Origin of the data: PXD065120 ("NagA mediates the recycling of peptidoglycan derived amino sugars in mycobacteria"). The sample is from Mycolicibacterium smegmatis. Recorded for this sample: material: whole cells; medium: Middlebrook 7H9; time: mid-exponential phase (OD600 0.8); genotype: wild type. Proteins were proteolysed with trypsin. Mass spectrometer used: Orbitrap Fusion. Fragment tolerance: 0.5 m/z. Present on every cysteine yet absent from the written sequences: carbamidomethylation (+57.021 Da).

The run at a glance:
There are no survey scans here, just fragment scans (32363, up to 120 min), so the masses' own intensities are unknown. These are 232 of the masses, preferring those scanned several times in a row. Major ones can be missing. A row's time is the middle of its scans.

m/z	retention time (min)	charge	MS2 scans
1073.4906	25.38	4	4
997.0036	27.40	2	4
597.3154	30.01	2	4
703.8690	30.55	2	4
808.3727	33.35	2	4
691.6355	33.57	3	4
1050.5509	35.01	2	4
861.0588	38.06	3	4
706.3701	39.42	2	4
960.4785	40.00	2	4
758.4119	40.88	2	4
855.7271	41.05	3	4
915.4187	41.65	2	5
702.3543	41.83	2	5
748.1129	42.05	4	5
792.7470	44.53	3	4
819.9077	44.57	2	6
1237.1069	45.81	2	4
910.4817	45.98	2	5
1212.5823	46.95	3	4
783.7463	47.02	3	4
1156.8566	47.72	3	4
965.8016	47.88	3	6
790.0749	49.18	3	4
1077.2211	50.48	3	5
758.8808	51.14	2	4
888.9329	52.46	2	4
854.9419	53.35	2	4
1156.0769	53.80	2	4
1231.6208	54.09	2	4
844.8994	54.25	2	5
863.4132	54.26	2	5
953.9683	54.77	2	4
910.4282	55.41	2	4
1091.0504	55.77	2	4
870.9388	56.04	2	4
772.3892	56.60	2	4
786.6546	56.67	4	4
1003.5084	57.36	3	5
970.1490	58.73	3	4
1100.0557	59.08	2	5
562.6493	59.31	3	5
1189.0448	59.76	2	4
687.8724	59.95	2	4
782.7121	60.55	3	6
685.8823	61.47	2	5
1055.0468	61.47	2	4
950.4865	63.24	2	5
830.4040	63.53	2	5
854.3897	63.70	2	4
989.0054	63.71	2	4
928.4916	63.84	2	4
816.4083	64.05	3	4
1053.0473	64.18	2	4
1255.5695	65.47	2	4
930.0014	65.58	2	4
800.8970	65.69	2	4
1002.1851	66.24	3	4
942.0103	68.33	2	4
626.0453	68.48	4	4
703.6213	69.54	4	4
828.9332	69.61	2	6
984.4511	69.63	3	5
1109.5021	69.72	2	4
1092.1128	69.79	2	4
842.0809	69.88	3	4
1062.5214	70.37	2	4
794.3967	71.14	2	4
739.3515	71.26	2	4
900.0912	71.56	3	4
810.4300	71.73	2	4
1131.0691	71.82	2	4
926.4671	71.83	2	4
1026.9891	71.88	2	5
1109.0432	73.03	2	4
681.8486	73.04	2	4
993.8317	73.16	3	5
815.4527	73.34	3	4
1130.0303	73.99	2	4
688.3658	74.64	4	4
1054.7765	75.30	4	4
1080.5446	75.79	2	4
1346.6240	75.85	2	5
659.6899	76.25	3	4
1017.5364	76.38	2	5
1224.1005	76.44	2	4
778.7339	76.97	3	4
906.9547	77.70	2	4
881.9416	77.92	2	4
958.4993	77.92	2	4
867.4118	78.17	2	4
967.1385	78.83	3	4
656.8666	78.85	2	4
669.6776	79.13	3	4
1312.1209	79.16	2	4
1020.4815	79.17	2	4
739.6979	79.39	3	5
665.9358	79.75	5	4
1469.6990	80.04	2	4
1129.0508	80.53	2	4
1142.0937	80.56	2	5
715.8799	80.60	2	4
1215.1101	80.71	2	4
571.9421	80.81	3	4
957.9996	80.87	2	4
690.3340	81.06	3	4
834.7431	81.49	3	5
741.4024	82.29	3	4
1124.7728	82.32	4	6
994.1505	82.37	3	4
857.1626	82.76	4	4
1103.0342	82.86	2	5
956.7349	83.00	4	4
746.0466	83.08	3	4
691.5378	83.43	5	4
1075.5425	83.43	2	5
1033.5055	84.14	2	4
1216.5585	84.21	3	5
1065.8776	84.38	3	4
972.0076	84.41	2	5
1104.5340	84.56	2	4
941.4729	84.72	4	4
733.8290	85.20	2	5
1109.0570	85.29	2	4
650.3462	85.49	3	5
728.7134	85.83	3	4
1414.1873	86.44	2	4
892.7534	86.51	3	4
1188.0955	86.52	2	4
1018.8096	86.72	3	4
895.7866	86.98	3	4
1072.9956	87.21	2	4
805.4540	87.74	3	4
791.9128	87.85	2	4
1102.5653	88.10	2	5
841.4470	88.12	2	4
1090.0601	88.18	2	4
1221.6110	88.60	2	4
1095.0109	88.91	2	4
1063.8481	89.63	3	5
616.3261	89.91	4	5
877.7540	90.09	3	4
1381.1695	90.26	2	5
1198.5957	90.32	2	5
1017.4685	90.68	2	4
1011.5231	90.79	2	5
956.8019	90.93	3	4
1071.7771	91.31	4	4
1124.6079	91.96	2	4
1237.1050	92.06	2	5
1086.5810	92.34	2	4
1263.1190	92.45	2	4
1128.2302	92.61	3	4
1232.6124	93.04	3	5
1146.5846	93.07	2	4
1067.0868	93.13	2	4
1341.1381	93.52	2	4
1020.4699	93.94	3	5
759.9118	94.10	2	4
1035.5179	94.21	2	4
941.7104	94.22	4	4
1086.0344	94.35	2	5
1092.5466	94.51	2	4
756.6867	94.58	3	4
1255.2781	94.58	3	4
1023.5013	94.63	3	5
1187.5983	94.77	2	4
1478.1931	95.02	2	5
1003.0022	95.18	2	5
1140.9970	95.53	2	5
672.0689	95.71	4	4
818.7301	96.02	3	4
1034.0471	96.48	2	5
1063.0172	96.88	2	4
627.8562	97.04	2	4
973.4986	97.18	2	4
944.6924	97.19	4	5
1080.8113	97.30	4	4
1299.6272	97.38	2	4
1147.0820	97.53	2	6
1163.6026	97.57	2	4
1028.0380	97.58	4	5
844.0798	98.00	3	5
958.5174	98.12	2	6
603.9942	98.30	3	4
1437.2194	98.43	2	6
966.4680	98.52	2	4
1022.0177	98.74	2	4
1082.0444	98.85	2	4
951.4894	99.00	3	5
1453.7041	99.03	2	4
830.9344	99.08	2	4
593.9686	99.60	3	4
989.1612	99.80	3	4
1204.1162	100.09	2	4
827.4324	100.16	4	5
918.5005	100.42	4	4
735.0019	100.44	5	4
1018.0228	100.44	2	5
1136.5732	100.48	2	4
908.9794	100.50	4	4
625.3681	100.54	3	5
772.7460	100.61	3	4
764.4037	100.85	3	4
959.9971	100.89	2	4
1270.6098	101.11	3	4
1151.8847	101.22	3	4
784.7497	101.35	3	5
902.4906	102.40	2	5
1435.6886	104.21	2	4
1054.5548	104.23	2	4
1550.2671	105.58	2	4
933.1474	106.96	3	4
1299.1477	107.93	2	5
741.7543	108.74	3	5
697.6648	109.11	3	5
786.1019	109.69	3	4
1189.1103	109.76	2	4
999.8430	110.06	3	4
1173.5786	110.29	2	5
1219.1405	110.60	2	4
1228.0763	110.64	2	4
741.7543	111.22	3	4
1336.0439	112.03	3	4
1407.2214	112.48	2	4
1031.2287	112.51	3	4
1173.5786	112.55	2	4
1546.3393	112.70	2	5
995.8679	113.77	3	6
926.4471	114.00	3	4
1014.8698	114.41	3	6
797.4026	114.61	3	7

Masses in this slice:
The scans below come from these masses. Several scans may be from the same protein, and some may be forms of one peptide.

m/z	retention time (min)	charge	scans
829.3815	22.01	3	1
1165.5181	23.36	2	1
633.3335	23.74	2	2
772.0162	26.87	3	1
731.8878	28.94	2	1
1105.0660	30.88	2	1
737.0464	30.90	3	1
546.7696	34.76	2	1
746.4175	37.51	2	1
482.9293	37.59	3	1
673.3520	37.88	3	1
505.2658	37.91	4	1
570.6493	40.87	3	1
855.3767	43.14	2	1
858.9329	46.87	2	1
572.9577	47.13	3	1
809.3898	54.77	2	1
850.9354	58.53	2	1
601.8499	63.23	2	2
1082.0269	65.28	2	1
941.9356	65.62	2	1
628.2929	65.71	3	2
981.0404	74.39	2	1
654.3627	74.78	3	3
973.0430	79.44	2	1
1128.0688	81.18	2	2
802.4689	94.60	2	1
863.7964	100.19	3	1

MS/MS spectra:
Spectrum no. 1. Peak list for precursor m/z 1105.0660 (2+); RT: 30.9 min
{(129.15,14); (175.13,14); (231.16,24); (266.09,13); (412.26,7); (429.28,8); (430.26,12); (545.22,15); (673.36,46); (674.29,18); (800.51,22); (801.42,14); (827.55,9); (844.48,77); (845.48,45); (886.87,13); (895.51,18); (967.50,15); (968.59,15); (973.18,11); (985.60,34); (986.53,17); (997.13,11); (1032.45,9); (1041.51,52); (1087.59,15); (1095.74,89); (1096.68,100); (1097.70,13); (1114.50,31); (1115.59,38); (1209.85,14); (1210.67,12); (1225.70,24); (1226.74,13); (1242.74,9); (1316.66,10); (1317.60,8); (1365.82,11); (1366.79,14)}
Ions assigned:
  1095.74 y10
  1041.51 y19++
  266.09 b2
  429.28 b3
  673.36 b5
  1114.50 b10
  129.15 y1-H2O
  412.26 b3-NH3
  674.29 b5 isotope
Leading candidate: KHYEDPSAADPRPSAVEVIK
Match confidence: 90%
Close rivals: nothing close
From: Carbamoyl phosphate synthase large chain (carB, A0QWS5)

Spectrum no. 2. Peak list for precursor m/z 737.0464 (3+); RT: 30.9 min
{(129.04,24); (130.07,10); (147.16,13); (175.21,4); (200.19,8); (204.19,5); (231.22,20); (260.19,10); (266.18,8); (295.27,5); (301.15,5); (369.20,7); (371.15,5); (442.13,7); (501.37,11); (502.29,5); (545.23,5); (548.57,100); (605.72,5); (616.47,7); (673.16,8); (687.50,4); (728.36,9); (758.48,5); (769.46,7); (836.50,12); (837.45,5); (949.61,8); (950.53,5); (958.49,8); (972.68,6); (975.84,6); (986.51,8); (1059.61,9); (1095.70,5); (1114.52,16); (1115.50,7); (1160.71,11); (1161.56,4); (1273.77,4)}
The same neutral mass as scan 1, at another charge and at about the same time. Shared peaks include scan 1's b2, b5, b10 and y10.
Ions assigned:
  147.16 y1
  260.19 y2
  1095.70 y10
  548.57 y10++
  972.68 y18++
  266.18 b2
  673.16 b5
  1114.52 b10
  129.04 y1-H2O
  728.36 y7-NH3
  1115.50 b10 isotope
Leading candidate: KHYEDPSAADPRPSAVEVIK
Match confidence: 90%
Close rivals: nothing close
From: Carbamoyl phosphate synthase large chain (carB, A0QWS5)

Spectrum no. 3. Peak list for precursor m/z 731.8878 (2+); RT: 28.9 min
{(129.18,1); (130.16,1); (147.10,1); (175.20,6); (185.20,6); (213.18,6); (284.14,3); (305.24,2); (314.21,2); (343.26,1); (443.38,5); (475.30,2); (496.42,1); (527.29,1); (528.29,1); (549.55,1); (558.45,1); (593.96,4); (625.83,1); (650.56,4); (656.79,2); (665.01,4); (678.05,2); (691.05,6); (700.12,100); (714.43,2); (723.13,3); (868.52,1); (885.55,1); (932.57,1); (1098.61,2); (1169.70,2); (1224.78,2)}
Ions assigned:
  175.20 y1
  475.30 y8++
  213.18 b2
  284.14 b3
  185.20 a2
  723.13 parent-H2O++
Leading candidate: VLATEGTAEM[+15.9949]LRR
Match confidence: 90%
Close rivals: nothing close
From: Carbamoyl phosphate synthase large chain (carB, A0QWS5)

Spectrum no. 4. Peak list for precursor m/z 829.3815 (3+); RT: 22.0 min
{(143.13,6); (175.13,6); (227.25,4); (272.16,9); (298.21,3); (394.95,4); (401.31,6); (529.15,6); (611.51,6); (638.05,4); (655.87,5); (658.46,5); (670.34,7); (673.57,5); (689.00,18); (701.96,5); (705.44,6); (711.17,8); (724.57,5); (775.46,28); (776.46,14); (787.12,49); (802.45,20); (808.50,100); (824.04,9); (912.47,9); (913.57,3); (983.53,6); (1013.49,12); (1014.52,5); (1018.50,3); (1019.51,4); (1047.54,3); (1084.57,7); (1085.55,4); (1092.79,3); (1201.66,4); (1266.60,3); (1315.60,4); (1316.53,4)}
Ions assigned:
  175.13 y1
  401.31 y3
  775.46 y6
  912.47 y7
  1013.49 y8
  1084.57 y9
  611.51 y10++
  394.95 b8++
  1047.54 b11
  776.46 y6 isotope
  913.57 y7 isotope
  1014.52 y8 isotope
  1085.55 y9 isotope
Leading candidate: RVAGSM[+15.9949]VASGDM[+15.9949]AHATHPNYPER
Match confidence: 90%
Close rivals: nothing close
From: Probable M18 family aminopeptidase 2 (apeB, I7FLC6)

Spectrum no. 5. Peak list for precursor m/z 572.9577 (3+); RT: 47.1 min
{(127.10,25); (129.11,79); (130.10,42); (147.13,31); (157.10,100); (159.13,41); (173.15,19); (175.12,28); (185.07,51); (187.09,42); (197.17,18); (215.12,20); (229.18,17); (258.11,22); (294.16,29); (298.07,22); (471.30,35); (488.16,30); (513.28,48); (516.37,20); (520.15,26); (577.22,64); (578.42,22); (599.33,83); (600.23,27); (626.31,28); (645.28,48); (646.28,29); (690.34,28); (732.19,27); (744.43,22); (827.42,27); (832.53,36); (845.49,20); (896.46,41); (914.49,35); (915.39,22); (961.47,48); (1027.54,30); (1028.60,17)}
Ions assigned:
  147.13 y1
  294.16 y2
  520.15 y4
  577.22 y5
  690.34 y6
  471.30 b5
  827.42 b8
  914.49 b9
  1027.54 b10
  896.46 b9-H2O
  129.11 a1 or y1-H2O
  599.33 b6 or b12++
  915.39 b9 isotope
  1028.60 b10 isotope
Leading candidate: RADGAQIDSLLGPEM[+15.9949]K
Match confidence: 99%
Close rivals: nothing close
From: Carbamoyl phosphate synthase large chain (carB, A0QWS5)

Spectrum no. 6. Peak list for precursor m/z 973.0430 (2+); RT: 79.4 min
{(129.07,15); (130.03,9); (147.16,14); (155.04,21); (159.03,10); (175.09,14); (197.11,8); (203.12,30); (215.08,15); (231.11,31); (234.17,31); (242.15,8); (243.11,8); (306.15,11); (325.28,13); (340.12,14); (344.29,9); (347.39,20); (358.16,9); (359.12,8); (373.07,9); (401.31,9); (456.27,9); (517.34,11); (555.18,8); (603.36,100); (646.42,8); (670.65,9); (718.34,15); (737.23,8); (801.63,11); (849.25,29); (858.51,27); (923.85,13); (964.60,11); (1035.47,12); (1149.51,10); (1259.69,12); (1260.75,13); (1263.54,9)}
Ions assigned:
  147.16 y1
  234.17 y2
  347.39 y3
  517.34 y5
  646.42 y6
  1259.69 y11
  737.23 y13++
  801.63 y15++
  923.85 y17++
  231.11 b2
  344.29 b3
  401.31 b4
  129.07 y1-H2O
  555.18 b6-H2O
  203.12 a2
Leading candidate: VMLGATITQLRDEGLLSK
Match confidence: 99%
Close rivals: nothing close
From: Carbamoyl phosphate synthase large chain (carB, A0QWS5)

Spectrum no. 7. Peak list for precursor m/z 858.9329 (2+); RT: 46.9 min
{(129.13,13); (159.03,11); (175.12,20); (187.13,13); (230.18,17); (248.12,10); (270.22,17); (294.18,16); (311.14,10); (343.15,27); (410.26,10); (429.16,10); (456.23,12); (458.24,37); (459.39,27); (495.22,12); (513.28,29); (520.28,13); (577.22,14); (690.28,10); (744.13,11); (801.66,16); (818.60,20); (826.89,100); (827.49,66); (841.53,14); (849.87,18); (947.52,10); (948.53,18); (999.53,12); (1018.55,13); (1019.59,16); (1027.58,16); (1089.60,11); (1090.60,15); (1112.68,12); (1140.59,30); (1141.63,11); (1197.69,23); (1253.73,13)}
Same neutral mass as scan 5, in a different charge state and at about the same time. The peaks in common include scan 5's b8, b10, y2, y4, y5 and y6.
Ions assigned:
  294.18 y2
  520.28 y4
  577.22 y5
  690.28 y6
  343.15 b3
  827.49 b8
  1027.58 b10
  1140.59 b11
  1197.69 b12
  999.53 a10
  1112.68 a11
  129.13 a1 or y1-H2O
  849.87 parent-H2O++
  1141.63 b11 isotope
Leading candidate: RADGAQIDSLLGPEM[+15.9949]K
Match confidence: 90%
Close rivals: nothing close
From: Carbamoyl phosphate synthase large chain (carB, A0QWS5)

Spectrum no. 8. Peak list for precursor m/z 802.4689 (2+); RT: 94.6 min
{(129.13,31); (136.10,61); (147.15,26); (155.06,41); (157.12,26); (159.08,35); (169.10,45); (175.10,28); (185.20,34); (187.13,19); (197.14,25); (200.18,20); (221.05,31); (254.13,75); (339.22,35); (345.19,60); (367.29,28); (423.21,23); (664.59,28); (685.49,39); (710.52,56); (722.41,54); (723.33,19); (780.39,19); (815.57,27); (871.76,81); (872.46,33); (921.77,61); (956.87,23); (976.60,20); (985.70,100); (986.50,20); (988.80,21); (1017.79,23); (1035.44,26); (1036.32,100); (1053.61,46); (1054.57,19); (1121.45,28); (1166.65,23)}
Ions assigned:
  147.15 y1
  423.21 y3
  1053.61 y9
  1166.65 y10
  710.52 y13++
  185.20 b2
  339.22 b4
  129.13 y1-H2O
  157.12 a2
  254.13 a3
  136.10 immonium Y
  1054.57 y9 isotope
Leading candidate: ALPGVISTETLVYLK
Match confidence: 90%
Close rivals: nothing close
From: AsnC-family transcriptional regulator (MSMEI_1624, I7G4I6)

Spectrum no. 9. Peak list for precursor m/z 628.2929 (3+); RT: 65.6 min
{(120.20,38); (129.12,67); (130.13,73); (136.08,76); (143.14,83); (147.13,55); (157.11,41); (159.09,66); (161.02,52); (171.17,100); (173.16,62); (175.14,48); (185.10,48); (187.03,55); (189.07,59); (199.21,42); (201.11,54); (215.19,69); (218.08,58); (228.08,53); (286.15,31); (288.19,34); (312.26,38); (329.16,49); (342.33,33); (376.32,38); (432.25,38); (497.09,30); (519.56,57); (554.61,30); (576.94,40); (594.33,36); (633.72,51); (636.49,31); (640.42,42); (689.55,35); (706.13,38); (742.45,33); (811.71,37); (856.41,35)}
Ions assigned:
  147.13 y1
  594.33 y6
  856.41 y8
  497.09 y9++
  554.61 y10++
  189.07 b2
  129.12 y1-H2O
  161.02 a2
  218.08 y2 or a3
  120.20 immonium F
Leading candidate: STGEVMGIDHDFGTAFAK
Match confidence: 90%
Close rivals: nothing close
From: Carbamoyl phosphate synthase large chain (carB, A0QWS5)

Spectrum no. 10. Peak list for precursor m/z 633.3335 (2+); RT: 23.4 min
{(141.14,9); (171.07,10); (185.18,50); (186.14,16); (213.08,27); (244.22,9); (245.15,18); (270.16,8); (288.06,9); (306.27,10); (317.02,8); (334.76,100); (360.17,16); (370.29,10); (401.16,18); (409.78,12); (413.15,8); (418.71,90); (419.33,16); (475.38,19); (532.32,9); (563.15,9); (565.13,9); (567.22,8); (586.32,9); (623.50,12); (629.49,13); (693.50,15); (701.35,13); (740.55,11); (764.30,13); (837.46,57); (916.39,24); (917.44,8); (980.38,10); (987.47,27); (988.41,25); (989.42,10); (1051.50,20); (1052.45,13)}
Ions assigned:
  288.06 y2
  586.32 y5
  701.35 y6
  213.08 b2
  565.13 b6
  185.18 a2
Leading candidate: IVGGHTDSPNLR
Match confidence: 90%
Close rivals: nothing close
From: Probable M18 family aminopeptidase 2 (apeB, I7FLC6)

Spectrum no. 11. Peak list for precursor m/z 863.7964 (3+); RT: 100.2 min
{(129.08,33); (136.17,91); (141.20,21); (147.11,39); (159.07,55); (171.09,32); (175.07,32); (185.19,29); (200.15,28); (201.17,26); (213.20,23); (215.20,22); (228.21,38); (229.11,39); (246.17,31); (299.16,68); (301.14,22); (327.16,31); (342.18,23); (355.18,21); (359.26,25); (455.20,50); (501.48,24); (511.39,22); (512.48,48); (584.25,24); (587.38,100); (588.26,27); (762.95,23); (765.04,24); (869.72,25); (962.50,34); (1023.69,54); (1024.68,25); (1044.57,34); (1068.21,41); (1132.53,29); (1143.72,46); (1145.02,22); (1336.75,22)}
Ions assigned:
  147.11 y1
  246.17 y2
  359.26 y3
  587.38 y5
  869.72 y16++
  962.50 y18++
  1068.21 y20++
  1132.53 y21++
  327.16 b2
  455.20 b3
  129.08 y1-H2O
  228.21 y2-H2O
  342.18 y3-NH3
  299.16 a2
  136.17 immonium Y
  588.26 y5 isotope
Leading candidate: YYQVLNALVDRPEALAADPMLVK
Match confidence: 90%
Close rivals: nothing close
From: Fis family transcriptional regulator (MSMEG_0833, A0QQP9)

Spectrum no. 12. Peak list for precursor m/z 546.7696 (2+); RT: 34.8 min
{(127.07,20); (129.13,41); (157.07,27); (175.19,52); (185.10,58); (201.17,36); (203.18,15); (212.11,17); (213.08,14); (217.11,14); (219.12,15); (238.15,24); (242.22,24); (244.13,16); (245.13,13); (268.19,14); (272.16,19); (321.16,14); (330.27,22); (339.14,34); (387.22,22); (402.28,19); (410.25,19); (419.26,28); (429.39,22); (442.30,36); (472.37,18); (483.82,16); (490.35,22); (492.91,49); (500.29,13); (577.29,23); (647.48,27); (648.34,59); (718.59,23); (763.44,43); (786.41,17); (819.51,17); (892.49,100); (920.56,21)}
Ions assigned:
  175.19 y1
  419.26 y3
  490.35 y4
  577.29 y5
  648.34 y6
  763.44 y7
  892.49 y8
  201.17 b2
  330.27 b3
  157.07 y1-H2O
  402.28 y3-NH3
  472.37 y4-H2O
Leading candidate: TVEDASAPFR
Match confidence: 99%
Close rivals: nothing close
From: Probable M18 family aminopeptidase 2 (apeB, I7FLC6)

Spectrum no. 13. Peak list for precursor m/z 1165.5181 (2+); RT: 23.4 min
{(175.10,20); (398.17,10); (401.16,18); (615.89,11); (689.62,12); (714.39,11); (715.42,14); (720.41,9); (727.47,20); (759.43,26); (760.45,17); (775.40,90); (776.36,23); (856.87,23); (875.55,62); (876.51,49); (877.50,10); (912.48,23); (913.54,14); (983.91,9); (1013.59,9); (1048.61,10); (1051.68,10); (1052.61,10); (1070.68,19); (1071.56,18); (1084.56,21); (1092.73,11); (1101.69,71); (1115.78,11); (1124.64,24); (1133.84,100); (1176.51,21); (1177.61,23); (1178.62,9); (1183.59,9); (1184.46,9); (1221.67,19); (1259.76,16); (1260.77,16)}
Compared with scan 4, the neutral mass is about 156.10 Da lighter. Shared peaks include that scan's y1, y3, y6, y7, y8 and y9.
Ions assigned:
  175.10 y1
  401.16 y3
  775.40 y6
  912.48 y7
  1013.59 y8
  1084.56 y9
  1221.67 y10
  720.41 y12++
  776.36 b9
  913.54 y7 isotope
Leading candidate: VAGSM[+15.9949]VASGDM[+15.9949]AHATHPNYPER
Match confidence: 99%
Close rivals: nothing close
From: Probable M18 family aminopeptidase 2 (apeB, I7FLC6)

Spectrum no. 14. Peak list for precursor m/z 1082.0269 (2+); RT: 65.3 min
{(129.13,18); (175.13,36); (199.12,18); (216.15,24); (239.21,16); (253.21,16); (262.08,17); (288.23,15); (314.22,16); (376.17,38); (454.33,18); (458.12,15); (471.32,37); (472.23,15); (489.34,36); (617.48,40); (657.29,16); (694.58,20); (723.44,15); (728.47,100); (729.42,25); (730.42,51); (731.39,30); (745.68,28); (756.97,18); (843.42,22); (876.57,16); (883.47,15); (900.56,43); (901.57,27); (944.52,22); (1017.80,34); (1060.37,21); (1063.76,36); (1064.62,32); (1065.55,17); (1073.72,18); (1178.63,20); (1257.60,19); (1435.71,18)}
Ions assigned:
  175.13 y1
  471.32 y5
  657.29 y6
  728.47 y7
  843.42 y8
  944.52 y9
  1257.60 y12
  1435.71 b13
  454.33 y5-NH3
  253.21 b2-NH3
  472.23 y5 isotope
  729.42 y7 isotope
Leading candidate: LRDAGYTELAETDAWPAAGR
Match confidence: 90%
Close rivals: nothing close
From: Probable M18 family aminopeptidase 2 (apeB, I7FLC6)

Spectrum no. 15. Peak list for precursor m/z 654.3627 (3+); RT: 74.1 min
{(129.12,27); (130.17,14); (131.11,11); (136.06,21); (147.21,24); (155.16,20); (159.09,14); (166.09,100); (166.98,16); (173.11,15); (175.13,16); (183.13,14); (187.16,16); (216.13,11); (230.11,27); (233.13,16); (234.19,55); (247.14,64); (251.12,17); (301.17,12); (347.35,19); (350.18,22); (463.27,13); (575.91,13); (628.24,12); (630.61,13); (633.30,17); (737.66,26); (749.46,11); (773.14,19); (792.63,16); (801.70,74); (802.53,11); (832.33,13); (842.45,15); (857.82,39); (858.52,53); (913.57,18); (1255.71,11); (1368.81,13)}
Relative to scan 6, the neutral mass is about 15.99 Da heavier. The peaks in common include scan 6's y1, y2, y3, y13++ and y15++. Moved by the same mass: that scan's b2 to 247.14.
Ions assigned:
  147.21 y1
  234.19 y2
  347.35 y3
  630.61 y11++
  737.66 y13++
  773.14 y14++
  801.70 y15++
  857.82 y16++
  247.14 b2
  129.12 y1-H2O
  216.13 y2-H2O
  792.63 y15-H2O++
  913.57 b9-H2O
Leading candidate: VM[+15.9949]LGATITQLRDEGLLSK
Match confidence: 90%
Close rivals: nothing close
From: Carbamoyl phosphate synthase large chain (carB, A0QWS5)

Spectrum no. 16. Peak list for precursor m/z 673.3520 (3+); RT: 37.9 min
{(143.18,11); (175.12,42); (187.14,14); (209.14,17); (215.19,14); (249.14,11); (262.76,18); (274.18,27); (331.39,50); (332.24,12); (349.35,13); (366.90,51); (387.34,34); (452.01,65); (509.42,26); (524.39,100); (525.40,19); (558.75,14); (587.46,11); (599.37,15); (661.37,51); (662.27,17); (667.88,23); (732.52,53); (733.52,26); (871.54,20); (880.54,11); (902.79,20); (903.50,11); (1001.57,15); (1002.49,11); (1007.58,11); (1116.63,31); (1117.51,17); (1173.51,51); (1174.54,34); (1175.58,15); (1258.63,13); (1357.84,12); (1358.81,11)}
Ions assigned:
  175.12 y1
  274.18 y2
  387.34 y3
  524.39 y4
  262.76 y4++
  661.37 y5
  331.39 y5++
  732.52 y6
  366.90 y6++
  452.01 y8++
  509.42 y9++
  215.19 b2
  599.37 b5
  1001.57 b9
  1116.63 b10
  1173.51 b11
  587.46 b11++
  1357.84 b13
  187.14 a2
  902.79 y16++ or y8
  525.40 y4 isotope
  662.27 y5 isotope
  733.52 y6 isotope
  1002.49 b9 isotope
  1117.51 b10 isotope
  1174.54 b11 isotope
  1358.81 b13 isotope
Leading candidate: LTLRDESADDGIAHHLVR
Match confidence: 99%
Close rivals: nothing close
From: Probable M18 family aminopeptidase 2 (apeB, I7FLC6)

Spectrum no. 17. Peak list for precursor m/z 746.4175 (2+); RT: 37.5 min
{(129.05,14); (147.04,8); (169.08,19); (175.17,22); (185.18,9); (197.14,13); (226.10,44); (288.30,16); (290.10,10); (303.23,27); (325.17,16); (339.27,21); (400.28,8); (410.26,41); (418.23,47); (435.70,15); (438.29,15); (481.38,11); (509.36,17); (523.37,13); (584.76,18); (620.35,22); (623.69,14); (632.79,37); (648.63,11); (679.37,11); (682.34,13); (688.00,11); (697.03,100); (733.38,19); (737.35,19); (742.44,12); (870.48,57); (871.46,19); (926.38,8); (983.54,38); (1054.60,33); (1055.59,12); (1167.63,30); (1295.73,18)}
Ions assigned:
  147.04 y1
  303.23 y2
  418.23 y3
  620.35 y5
  733.38 y6
  870.48 y7
  435.70 y7++
  983.54 y8
  1054.60 y9
  1167.63 y10
  1295.73 y11
  648.63 y11++
  697.03 y12++
  197.14 b2
  325.17 b3
  438.29 b4
  509.36 b5
  129.05 y1-H2O
  400.28 y3-H2O
  688.00 y12-H2O++
  742.44 b7-NH3
  169.08 a2
  410.26 a4
  481.38 a5
  737.35 parent-H2O++
  871.46 y7 isotope
  1055.59 y9 isotope
Leading candidate: VPQLAIHLSDDRK
Match confidence: 99%
Close rivals: nothing close
From: Probable M18 family aminopeptidase 2 (apeB, I7FLC6)

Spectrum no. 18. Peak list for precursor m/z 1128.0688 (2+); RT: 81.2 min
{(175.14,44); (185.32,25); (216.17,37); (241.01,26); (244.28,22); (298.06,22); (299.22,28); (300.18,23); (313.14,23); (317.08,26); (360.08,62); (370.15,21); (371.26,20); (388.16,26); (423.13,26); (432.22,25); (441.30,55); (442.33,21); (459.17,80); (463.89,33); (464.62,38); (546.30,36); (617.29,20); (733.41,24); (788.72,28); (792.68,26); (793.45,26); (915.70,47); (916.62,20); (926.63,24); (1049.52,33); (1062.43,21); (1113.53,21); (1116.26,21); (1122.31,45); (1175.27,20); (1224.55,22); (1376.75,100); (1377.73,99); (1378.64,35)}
Ions assigned:
  175.14 y1
  360.08 y3
  546.30 y5
  1049.52 y10
  1376.75 y13
  216.17 b2
  317.08 b3
  388.16 b4
  299.22 b3-H2O
  370.15 b4-H2O
  441.30 y4-H2O or b5-H2O
  459.17 b5 or y4
  1377.73 y13 isotope
Leading candidate: SQTAAYGSLPTEGTVFVSVANR
Match confidence: 98%
Close rivals: nothing close
From: Carbamoyl phosphate synthase large chain (carB, A0QWS5)

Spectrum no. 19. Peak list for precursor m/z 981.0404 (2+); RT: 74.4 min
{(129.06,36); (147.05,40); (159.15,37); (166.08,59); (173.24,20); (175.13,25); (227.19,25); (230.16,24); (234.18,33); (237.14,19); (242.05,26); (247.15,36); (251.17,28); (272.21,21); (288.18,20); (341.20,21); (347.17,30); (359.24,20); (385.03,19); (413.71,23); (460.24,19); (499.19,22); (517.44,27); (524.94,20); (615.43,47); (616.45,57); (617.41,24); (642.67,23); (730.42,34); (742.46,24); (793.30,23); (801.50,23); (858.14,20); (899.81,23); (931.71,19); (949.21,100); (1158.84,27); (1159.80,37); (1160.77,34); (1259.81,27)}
Same neutral mass as scan 15, in a different charge state and at about the same time. Shared peaks include scan 15's b2, y1, y2, y3, y15++ and y16++.
Ions assigned:
  147.05 y1
  234.18 y2
  347.17 y3
  517.44 y5
  1158.84 y10
  1259.81 y11
  801.50 y15++
  858.14 y16++
  247.15 b2
  129.06 y1-H2O
  460.24 y4 or a5
  931.71 y17++ or b9
Leading candidate: VM[+15.9949]LGATITQLRDEGLLSK
Match confidence: 99%
Close rivals: nothing close
From: Carbamoyl phosphate synthase large chain (carB, A0QWS5)

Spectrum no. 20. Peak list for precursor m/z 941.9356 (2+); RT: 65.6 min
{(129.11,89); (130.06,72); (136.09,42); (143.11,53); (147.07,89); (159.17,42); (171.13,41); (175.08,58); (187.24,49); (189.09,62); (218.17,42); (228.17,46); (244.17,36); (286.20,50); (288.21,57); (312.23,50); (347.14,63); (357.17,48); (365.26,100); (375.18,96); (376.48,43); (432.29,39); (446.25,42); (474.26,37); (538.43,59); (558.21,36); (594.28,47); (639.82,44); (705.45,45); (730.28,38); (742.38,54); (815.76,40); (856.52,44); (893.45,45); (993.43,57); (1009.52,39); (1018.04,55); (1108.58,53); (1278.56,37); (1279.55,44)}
The same neutral mass as scan 9, at another charge and at about the same time. The peaks in common include that scan's b2, y1, y6 and y8.
Ions assigned:
  147.07 y1
  365.26 y3
  594.28 y6
  856.52 y8
  993.43 y9
  1108.58 y10
  1278.56 y12
  639.82 y12++
  705.45 y13++
  189.09 b2
  375.18 b4
  474.26 b5
  129.11 y1-H2O
  171.13 b2-H2O
  228.17 b3-H2O
  357.17 b4-H2O
  218.17 y2 or a3
  347.14 y3-H2O or a4
Leading candidate: STGEVMGIDHDFGTAFAK
Match confidence: 99%
Close rivals: nothing close
From: Carbamoyl phosphate synthase large chain (carB, A0QWS5)

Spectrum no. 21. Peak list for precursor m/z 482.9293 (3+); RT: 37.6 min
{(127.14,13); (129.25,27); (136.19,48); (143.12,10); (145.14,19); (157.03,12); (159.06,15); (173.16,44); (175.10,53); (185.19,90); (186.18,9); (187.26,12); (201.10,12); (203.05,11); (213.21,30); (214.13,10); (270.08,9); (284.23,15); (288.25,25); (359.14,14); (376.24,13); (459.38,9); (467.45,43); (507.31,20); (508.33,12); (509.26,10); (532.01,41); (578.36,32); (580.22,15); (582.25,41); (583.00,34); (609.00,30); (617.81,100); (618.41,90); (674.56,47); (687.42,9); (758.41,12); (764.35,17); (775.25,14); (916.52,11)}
Relative to scan 3, this peptide measures about 15.99 Da lighter. Recurring here: scan 3's b2, b3 and y1. Moved by the same mass, divided by the ion's charge: scan 3's y8++ to 467.45.
Ions assigned:
  175.10 y1
  288.25 y4++
  775.25 y6
  467.45 y8++
  532.01 y9++
  582.25 y10++
  617.81 y11++
  674.56 y12++
  213.21 b2
  284.23 b3
  157.03 y1-H2O
  687.42 y5-NH3
  758.41 y6-NH3
  916.52 y8-NH3
  185.19 a2
Leading candidate: VLATEGTAEMLRR
Match confidence: 99%
Close rivals: nothing close
From: Carbamoyl phosphate synthase large chain (carB, A0QWS5)

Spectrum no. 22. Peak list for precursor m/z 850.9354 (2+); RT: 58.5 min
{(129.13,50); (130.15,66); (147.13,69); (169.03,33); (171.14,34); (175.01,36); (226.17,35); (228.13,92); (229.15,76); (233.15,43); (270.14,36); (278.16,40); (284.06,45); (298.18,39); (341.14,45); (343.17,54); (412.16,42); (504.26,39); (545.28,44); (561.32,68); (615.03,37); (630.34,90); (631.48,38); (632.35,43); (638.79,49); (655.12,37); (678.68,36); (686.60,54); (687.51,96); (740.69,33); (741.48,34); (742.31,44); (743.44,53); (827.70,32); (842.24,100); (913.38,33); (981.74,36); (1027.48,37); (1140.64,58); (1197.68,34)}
Against scan 7, the neutral mass is about 16.00 Da lighter. Recurring here: that scan's b3, b10, b11 and b12. Shifted by that mass: scan 7's y2 to 278.16, y4 to 504.26, y5 to 561.32.
Ions assigned:
  147.13 y1
  278.16 y2
  504.26 y4
  561.32 y5
  228.13 b2
  343.17 b3
  1027.48 b10
  1140.64 b11
  1197.68 b12
  129.13 a1
  842.24 parent-H2O++
Leading candidate: RADGAQIDSLLGPEMK
Match confidence: 99%
Close rivals: nothing close
From: Carbamoyl phosphate synthase large chain (carB, A0QWS5)

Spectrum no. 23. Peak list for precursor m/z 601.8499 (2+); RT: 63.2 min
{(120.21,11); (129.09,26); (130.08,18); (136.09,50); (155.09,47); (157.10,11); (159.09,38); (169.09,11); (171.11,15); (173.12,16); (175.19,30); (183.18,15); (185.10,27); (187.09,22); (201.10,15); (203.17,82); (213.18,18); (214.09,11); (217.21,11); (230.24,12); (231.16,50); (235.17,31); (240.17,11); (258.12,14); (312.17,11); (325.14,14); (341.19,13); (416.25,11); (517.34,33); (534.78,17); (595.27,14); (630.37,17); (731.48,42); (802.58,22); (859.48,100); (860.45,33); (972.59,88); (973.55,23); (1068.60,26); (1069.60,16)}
Ions assigned:
  175.19 y1
  416.25 y3
  517.34 y4
  630.37 y5
  731.48 y6
  802.58 y7
  859.48 y8
  972.59 y9
  231.16 b2
  157.10 y1-H2O
  213.18 b2-H2O
  203.17 a2
  860.45 y8 isotope
  973.55 y9 isotope
Leading candidate: VMLGATITQLR
Match confidence: 99%
Close rivals: nothing close
From: Carbamoyl phosphate synthase large chain (carB, A0QWS5)

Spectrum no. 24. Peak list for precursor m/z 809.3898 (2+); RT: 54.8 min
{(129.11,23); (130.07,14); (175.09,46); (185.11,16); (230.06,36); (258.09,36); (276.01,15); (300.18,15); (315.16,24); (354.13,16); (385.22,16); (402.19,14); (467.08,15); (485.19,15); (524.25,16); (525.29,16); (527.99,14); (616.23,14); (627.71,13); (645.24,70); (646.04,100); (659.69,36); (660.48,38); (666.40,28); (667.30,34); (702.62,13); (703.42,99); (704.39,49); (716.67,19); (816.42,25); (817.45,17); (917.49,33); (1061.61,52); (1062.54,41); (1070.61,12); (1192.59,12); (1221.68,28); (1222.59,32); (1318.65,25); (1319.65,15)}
Ions assigned:
  175.09 y1
  703.42 y7
  816.42 y8
  917.49 y9
  1061.61 y11
  1221.68 y12
  1318.65 y13
  659.69 y13++
  716.67 y14++
  300.18 b3
  704.39 y7 isotope
  1062.54 y11 isotope
  1319.65 y13 isotope
Leading candidate: ADLPCGSTIGPMTAAR
Match confidence: 99%
Close rivals: nothing close
From: Probable M18 family aminopeptidase 2 (apeB, I7FLC6)

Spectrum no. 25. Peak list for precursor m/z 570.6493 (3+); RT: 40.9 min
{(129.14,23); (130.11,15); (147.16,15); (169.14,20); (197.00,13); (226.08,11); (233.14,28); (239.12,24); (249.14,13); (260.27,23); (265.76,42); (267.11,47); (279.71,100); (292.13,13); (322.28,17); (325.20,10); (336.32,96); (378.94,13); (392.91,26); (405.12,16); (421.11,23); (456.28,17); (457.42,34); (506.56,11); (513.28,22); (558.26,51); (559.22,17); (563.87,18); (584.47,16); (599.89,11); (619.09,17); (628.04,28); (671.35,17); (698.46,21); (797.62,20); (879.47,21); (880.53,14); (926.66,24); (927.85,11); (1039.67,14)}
Ions assigned:
  147.16 y1
  260.27 y2
  456.28 y4
  513.28 y5
  584.47 y6
  698.46 y7
  797.62 y8
  926.66 y9
  1039.67 y10
  267.11 b2
  421.11 b4
  558.26 b5
  279.71 b5++
  671.35 b6
  392.91 b7++
  457.42 b8++
  563.87 b10++
  628.04 b12++
  129.14 y1-H2O
  249.14 b2-H2O
  239.12 a2
  336.32 a3 or b6++
  559.22 b5 isotope
  927.85 y9 isotope
Leading candidate: HEPGHLIEVNAGPVLK
Match confidence: 99%
Close rivals: nothing close
From: Probable M18 family aminopeptidase 2 (apeB, I7FLC6)

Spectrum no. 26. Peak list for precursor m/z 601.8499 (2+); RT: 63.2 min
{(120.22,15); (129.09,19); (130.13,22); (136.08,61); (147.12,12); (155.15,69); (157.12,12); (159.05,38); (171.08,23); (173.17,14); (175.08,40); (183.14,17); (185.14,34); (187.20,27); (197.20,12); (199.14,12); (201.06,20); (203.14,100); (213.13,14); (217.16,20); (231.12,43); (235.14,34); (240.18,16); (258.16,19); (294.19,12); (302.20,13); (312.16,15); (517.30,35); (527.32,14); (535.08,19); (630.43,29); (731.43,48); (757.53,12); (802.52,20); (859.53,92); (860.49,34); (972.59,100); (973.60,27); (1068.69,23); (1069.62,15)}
The same precursor as scan 23 and at about the same time. The peaks in common include scan 23's b2, y1, y4, y5, y6, y7, y8 and y9.
Ions assigned:
  175.08 y1
  517.30 y4
  630.43 y5
  731.43 y6
  802.52 y7
  859.53 y8
  972.59 y9
  231.12 b2
  157.12 y1-H2O
  213.13 b2-H2O
  203.14 a2
  860.49 y8 isotope
  973.60 y9 isotope
Leading candidate: VMLGATITQLR
Match confidence: 99%
Close rivals: nothing close
From: Carbamoyl phosphate synthase large chain (carB, A0QWS5)

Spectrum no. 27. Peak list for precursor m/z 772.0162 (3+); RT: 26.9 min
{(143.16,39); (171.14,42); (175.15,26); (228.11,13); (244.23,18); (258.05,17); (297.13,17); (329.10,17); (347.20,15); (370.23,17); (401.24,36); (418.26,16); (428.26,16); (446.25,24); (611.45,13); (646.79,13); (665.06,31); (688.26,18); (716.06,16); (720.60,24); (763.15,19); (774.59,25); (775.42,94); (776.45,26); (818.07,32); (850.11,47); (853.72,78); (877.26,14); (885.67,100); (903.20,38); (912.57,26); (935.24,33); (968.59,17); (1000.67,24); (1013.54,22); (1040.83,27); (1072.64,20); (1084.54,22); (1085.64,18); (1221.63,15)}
Relative to scan 13, this peptide measures about 15.99 Da lighter. Shared peaks include scan 13's y1, y3, y6, y7, y8, y9, y10 and y12++.
Ions assigned:
  175.15 y1
  401.24 y3
  775.42 y6
  912.57 y7
  1013.54 y8
  1084.54 y9
  1221.63 y10
  611.45 y10++
  646.79 y11++
  720.60 y12++
  850.11 y15++
  885.67 y16++
  935.24 y17++
  1000.67 y18++
  1072.64 y20++
  171.14 b2
  228.11 b3
  446.25 b5
  297.13 b4-H2O
  428.26 b5-H2O
  143.16 a2
  418.26 a5
  776.45 y6 isotope
  1085.64 y9 isotope
Leading candidate: VAGSMVASGDM[+15.9949]AHATHPNYPER
Match confidence: 99%
Close rivals: nothing close
From: Probable M18 family aminopeptidase 2 (apeB, I7FLC6)

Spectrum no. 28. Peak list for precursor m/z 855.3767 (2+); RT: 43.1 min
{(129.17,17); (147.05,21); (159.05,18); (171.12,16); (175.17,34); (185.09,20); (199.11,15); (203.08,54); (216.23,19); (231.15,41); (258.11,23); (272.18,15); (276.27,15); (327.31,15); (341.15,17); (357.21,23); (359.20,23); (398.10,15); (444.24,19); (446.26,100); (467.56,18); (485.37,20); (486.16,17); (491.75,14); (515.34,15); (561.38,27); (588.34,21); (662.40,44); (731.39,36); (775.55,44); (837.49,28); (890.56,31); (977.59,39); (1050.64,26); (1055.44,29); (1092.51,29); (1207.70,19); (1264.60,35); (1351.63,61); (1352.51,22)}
Ions assigned:
  175.17 y1
  276.27 y2
  561.38 y5
  662.40 y6
  775.55 y7
  890.56 y8
  977.59 y9
  1092.51 y10
  1207.70 y11
  1264.60 y12
  1351.63 y13
  231.15 b2
  359.20 b3
  731.39 y14-H2O++
  341.15 b3-H2O
  485.37 b5-H2O
  203.08 a2
  446.26 b4 or y4
  1352.51 y13 isotope
Leading candidate: TEQSGDDSDLTDGLTR
Match confidence: 99%
Close rivals: nothing close
From: Fis family transcriptional regulator (MSMEG_0833, A0QQP9)

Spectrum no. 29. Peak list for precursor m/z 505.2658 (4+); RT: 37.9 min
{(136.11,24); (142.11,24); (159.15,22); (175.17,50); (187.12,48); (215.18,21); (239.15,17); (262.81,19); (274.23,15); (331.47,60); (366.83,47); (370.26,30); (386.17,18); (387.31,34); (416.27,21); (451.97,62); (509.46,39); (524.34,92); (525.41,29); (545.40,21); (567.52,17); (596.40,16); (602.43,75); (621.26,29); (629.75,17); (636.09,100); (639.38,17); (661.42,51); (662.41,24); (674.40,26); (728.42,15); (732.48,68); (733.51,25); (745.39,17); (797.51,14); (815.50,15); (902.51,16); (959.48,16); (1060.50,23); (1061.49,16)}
Same neutral mass as scan 16, in a different charge state and at about the same time. The peaks in common include scan 16's y4, y4++, y5, y5++, y6, y6++, y8++ and y9++.
Ions assigned:
  175.17 y1
  274.23 y2
  387.31 y3
  524.34 y4
  262.81 y4++
  661.42 y5
  331.47 y5++
  732.48 y6
  366.83 y6++
  451.97 y8++
  509.46 y9++
  602.43 y11++
  636.09 y17+++
  215.18 b2
  728.42 b6
  815.50 b7
  370.26 y3-NH3
  797.51 b7-H2O
  187.12 a2
  902.51 y8 or y16++
  525.41 y4 isotope
  662.41 y5 isotope
  733.51 y6 isotope
Leading candidate: LTLRDESADDGIAHHLVR
Match confidence: 99%
Close rivals: nothing close
From: Probable M18 family aminopeptidase 2 (apeB, I7FLC6)

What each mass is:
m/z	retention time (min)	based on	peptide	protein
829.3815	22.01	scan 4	RVAGSM[+15.9949]VASGDM[+15.9949]AHATHPNYPER	apeB
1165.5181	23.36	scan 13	VAGSM[+15.9949]VASGDM[+15.9949]AHATHPNYPER	apeB
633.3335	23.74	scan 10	IVGGHTDSPNLR	apeB
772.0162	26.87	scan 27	VAGSMVASGDM[+15.9949]AHATHPNYPER	apeB
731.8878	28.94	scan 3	VLATEGTAEM[+15.9949]LRR	carB
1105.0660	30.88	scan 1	KHYEDPSAADPRPSAVEVIK	carB
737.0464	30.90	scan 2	KHYEDPSAADPRPSAVEVIK	carB
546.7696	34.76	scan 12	TVEDASAPFR	apeB
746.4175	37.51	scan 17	VPQLAIHLSDDRK	apeB
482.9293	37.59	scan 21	VLATEGTAEMLRR	carB
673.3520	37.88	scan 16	LTLRDESADDGIAHHLVR	apeB
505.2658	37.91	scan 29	LTLRDESADDGIAHHLVR	apeB
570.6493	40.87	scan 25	HEPGHLIEVNAGPVLK	apeB
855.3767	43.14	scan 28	TEQSGDDSDLTDGLTR	Fis family transcriptional regulator (A0QQP9)
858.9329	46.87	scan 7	RADGAQIDSLLGPEM[+15.9949]K	carB
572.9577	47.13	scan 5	RADGAQIDSLLGPEM[+15.9949]K	carB
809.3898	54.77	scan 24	ADLPCGSTIGPMTAAR	apeB
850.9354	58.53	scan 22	RADGAQIDSLLGPEMK	carB
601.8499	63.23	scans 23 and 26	VMLGATITQLR	carB
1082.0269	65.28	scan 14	LRDAGYTELAETDAWPAAGR	apeB
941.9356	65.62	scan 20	STGEVMGIDHDFGTAFAK	carB
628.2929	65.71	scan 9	STGEVMGIDHDFGTAFAK	carB
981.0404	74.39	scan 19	VM[+15.9949]LGATITQLRDEGLLSK	carB
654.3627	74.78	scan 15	VM[+15.9949]LGATITQLRDEGLLSK	carB
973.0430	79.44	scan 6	VMLGATITQLRDEGLLSK	carB
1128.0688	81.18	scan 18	SQTAAYGSLPTEGTVFVSVANR	carB
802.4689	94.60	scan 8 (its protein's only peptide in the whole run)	ALPGVISTETLVYLK	AsnC-family transcriptional regulator (I7G4I6) (rests on one peptide)
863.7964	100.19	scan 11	YYQVLNALVDRPEALAADPMLVK	Fis family transcriptional regulator (A0QQP9)

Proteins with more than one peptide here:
- Scans 1, 2, 3, 5, 6, 7, 9, 15, 18, 19, 20, 21, 22, 23 and 26: 7 peptides of Carbamoyl phosphate synthase large chain (carB, A0QWS5). These scans cover residues 882-899, 926-981, 1000-1012 and 1022-1041 of its 1115 residues.
- Scans 4, 10, 12, 13, 14, 16, 17, 24, 25, 27 and 29: 9 peptides of Probable M18 family aminopeptidase 2 (apeB, I7FLC6). These scans cover residues 29-48, 62-83, 122-139, 147-159, 292-330 and 365-380 of its 421 residues.
- Scans 11 and 28: 2 peptides of Fis family transcriptional regulator (MSMEG_0833, A0QQP9). These scans cover residues 8-23 and 57-79 of its 103 residues.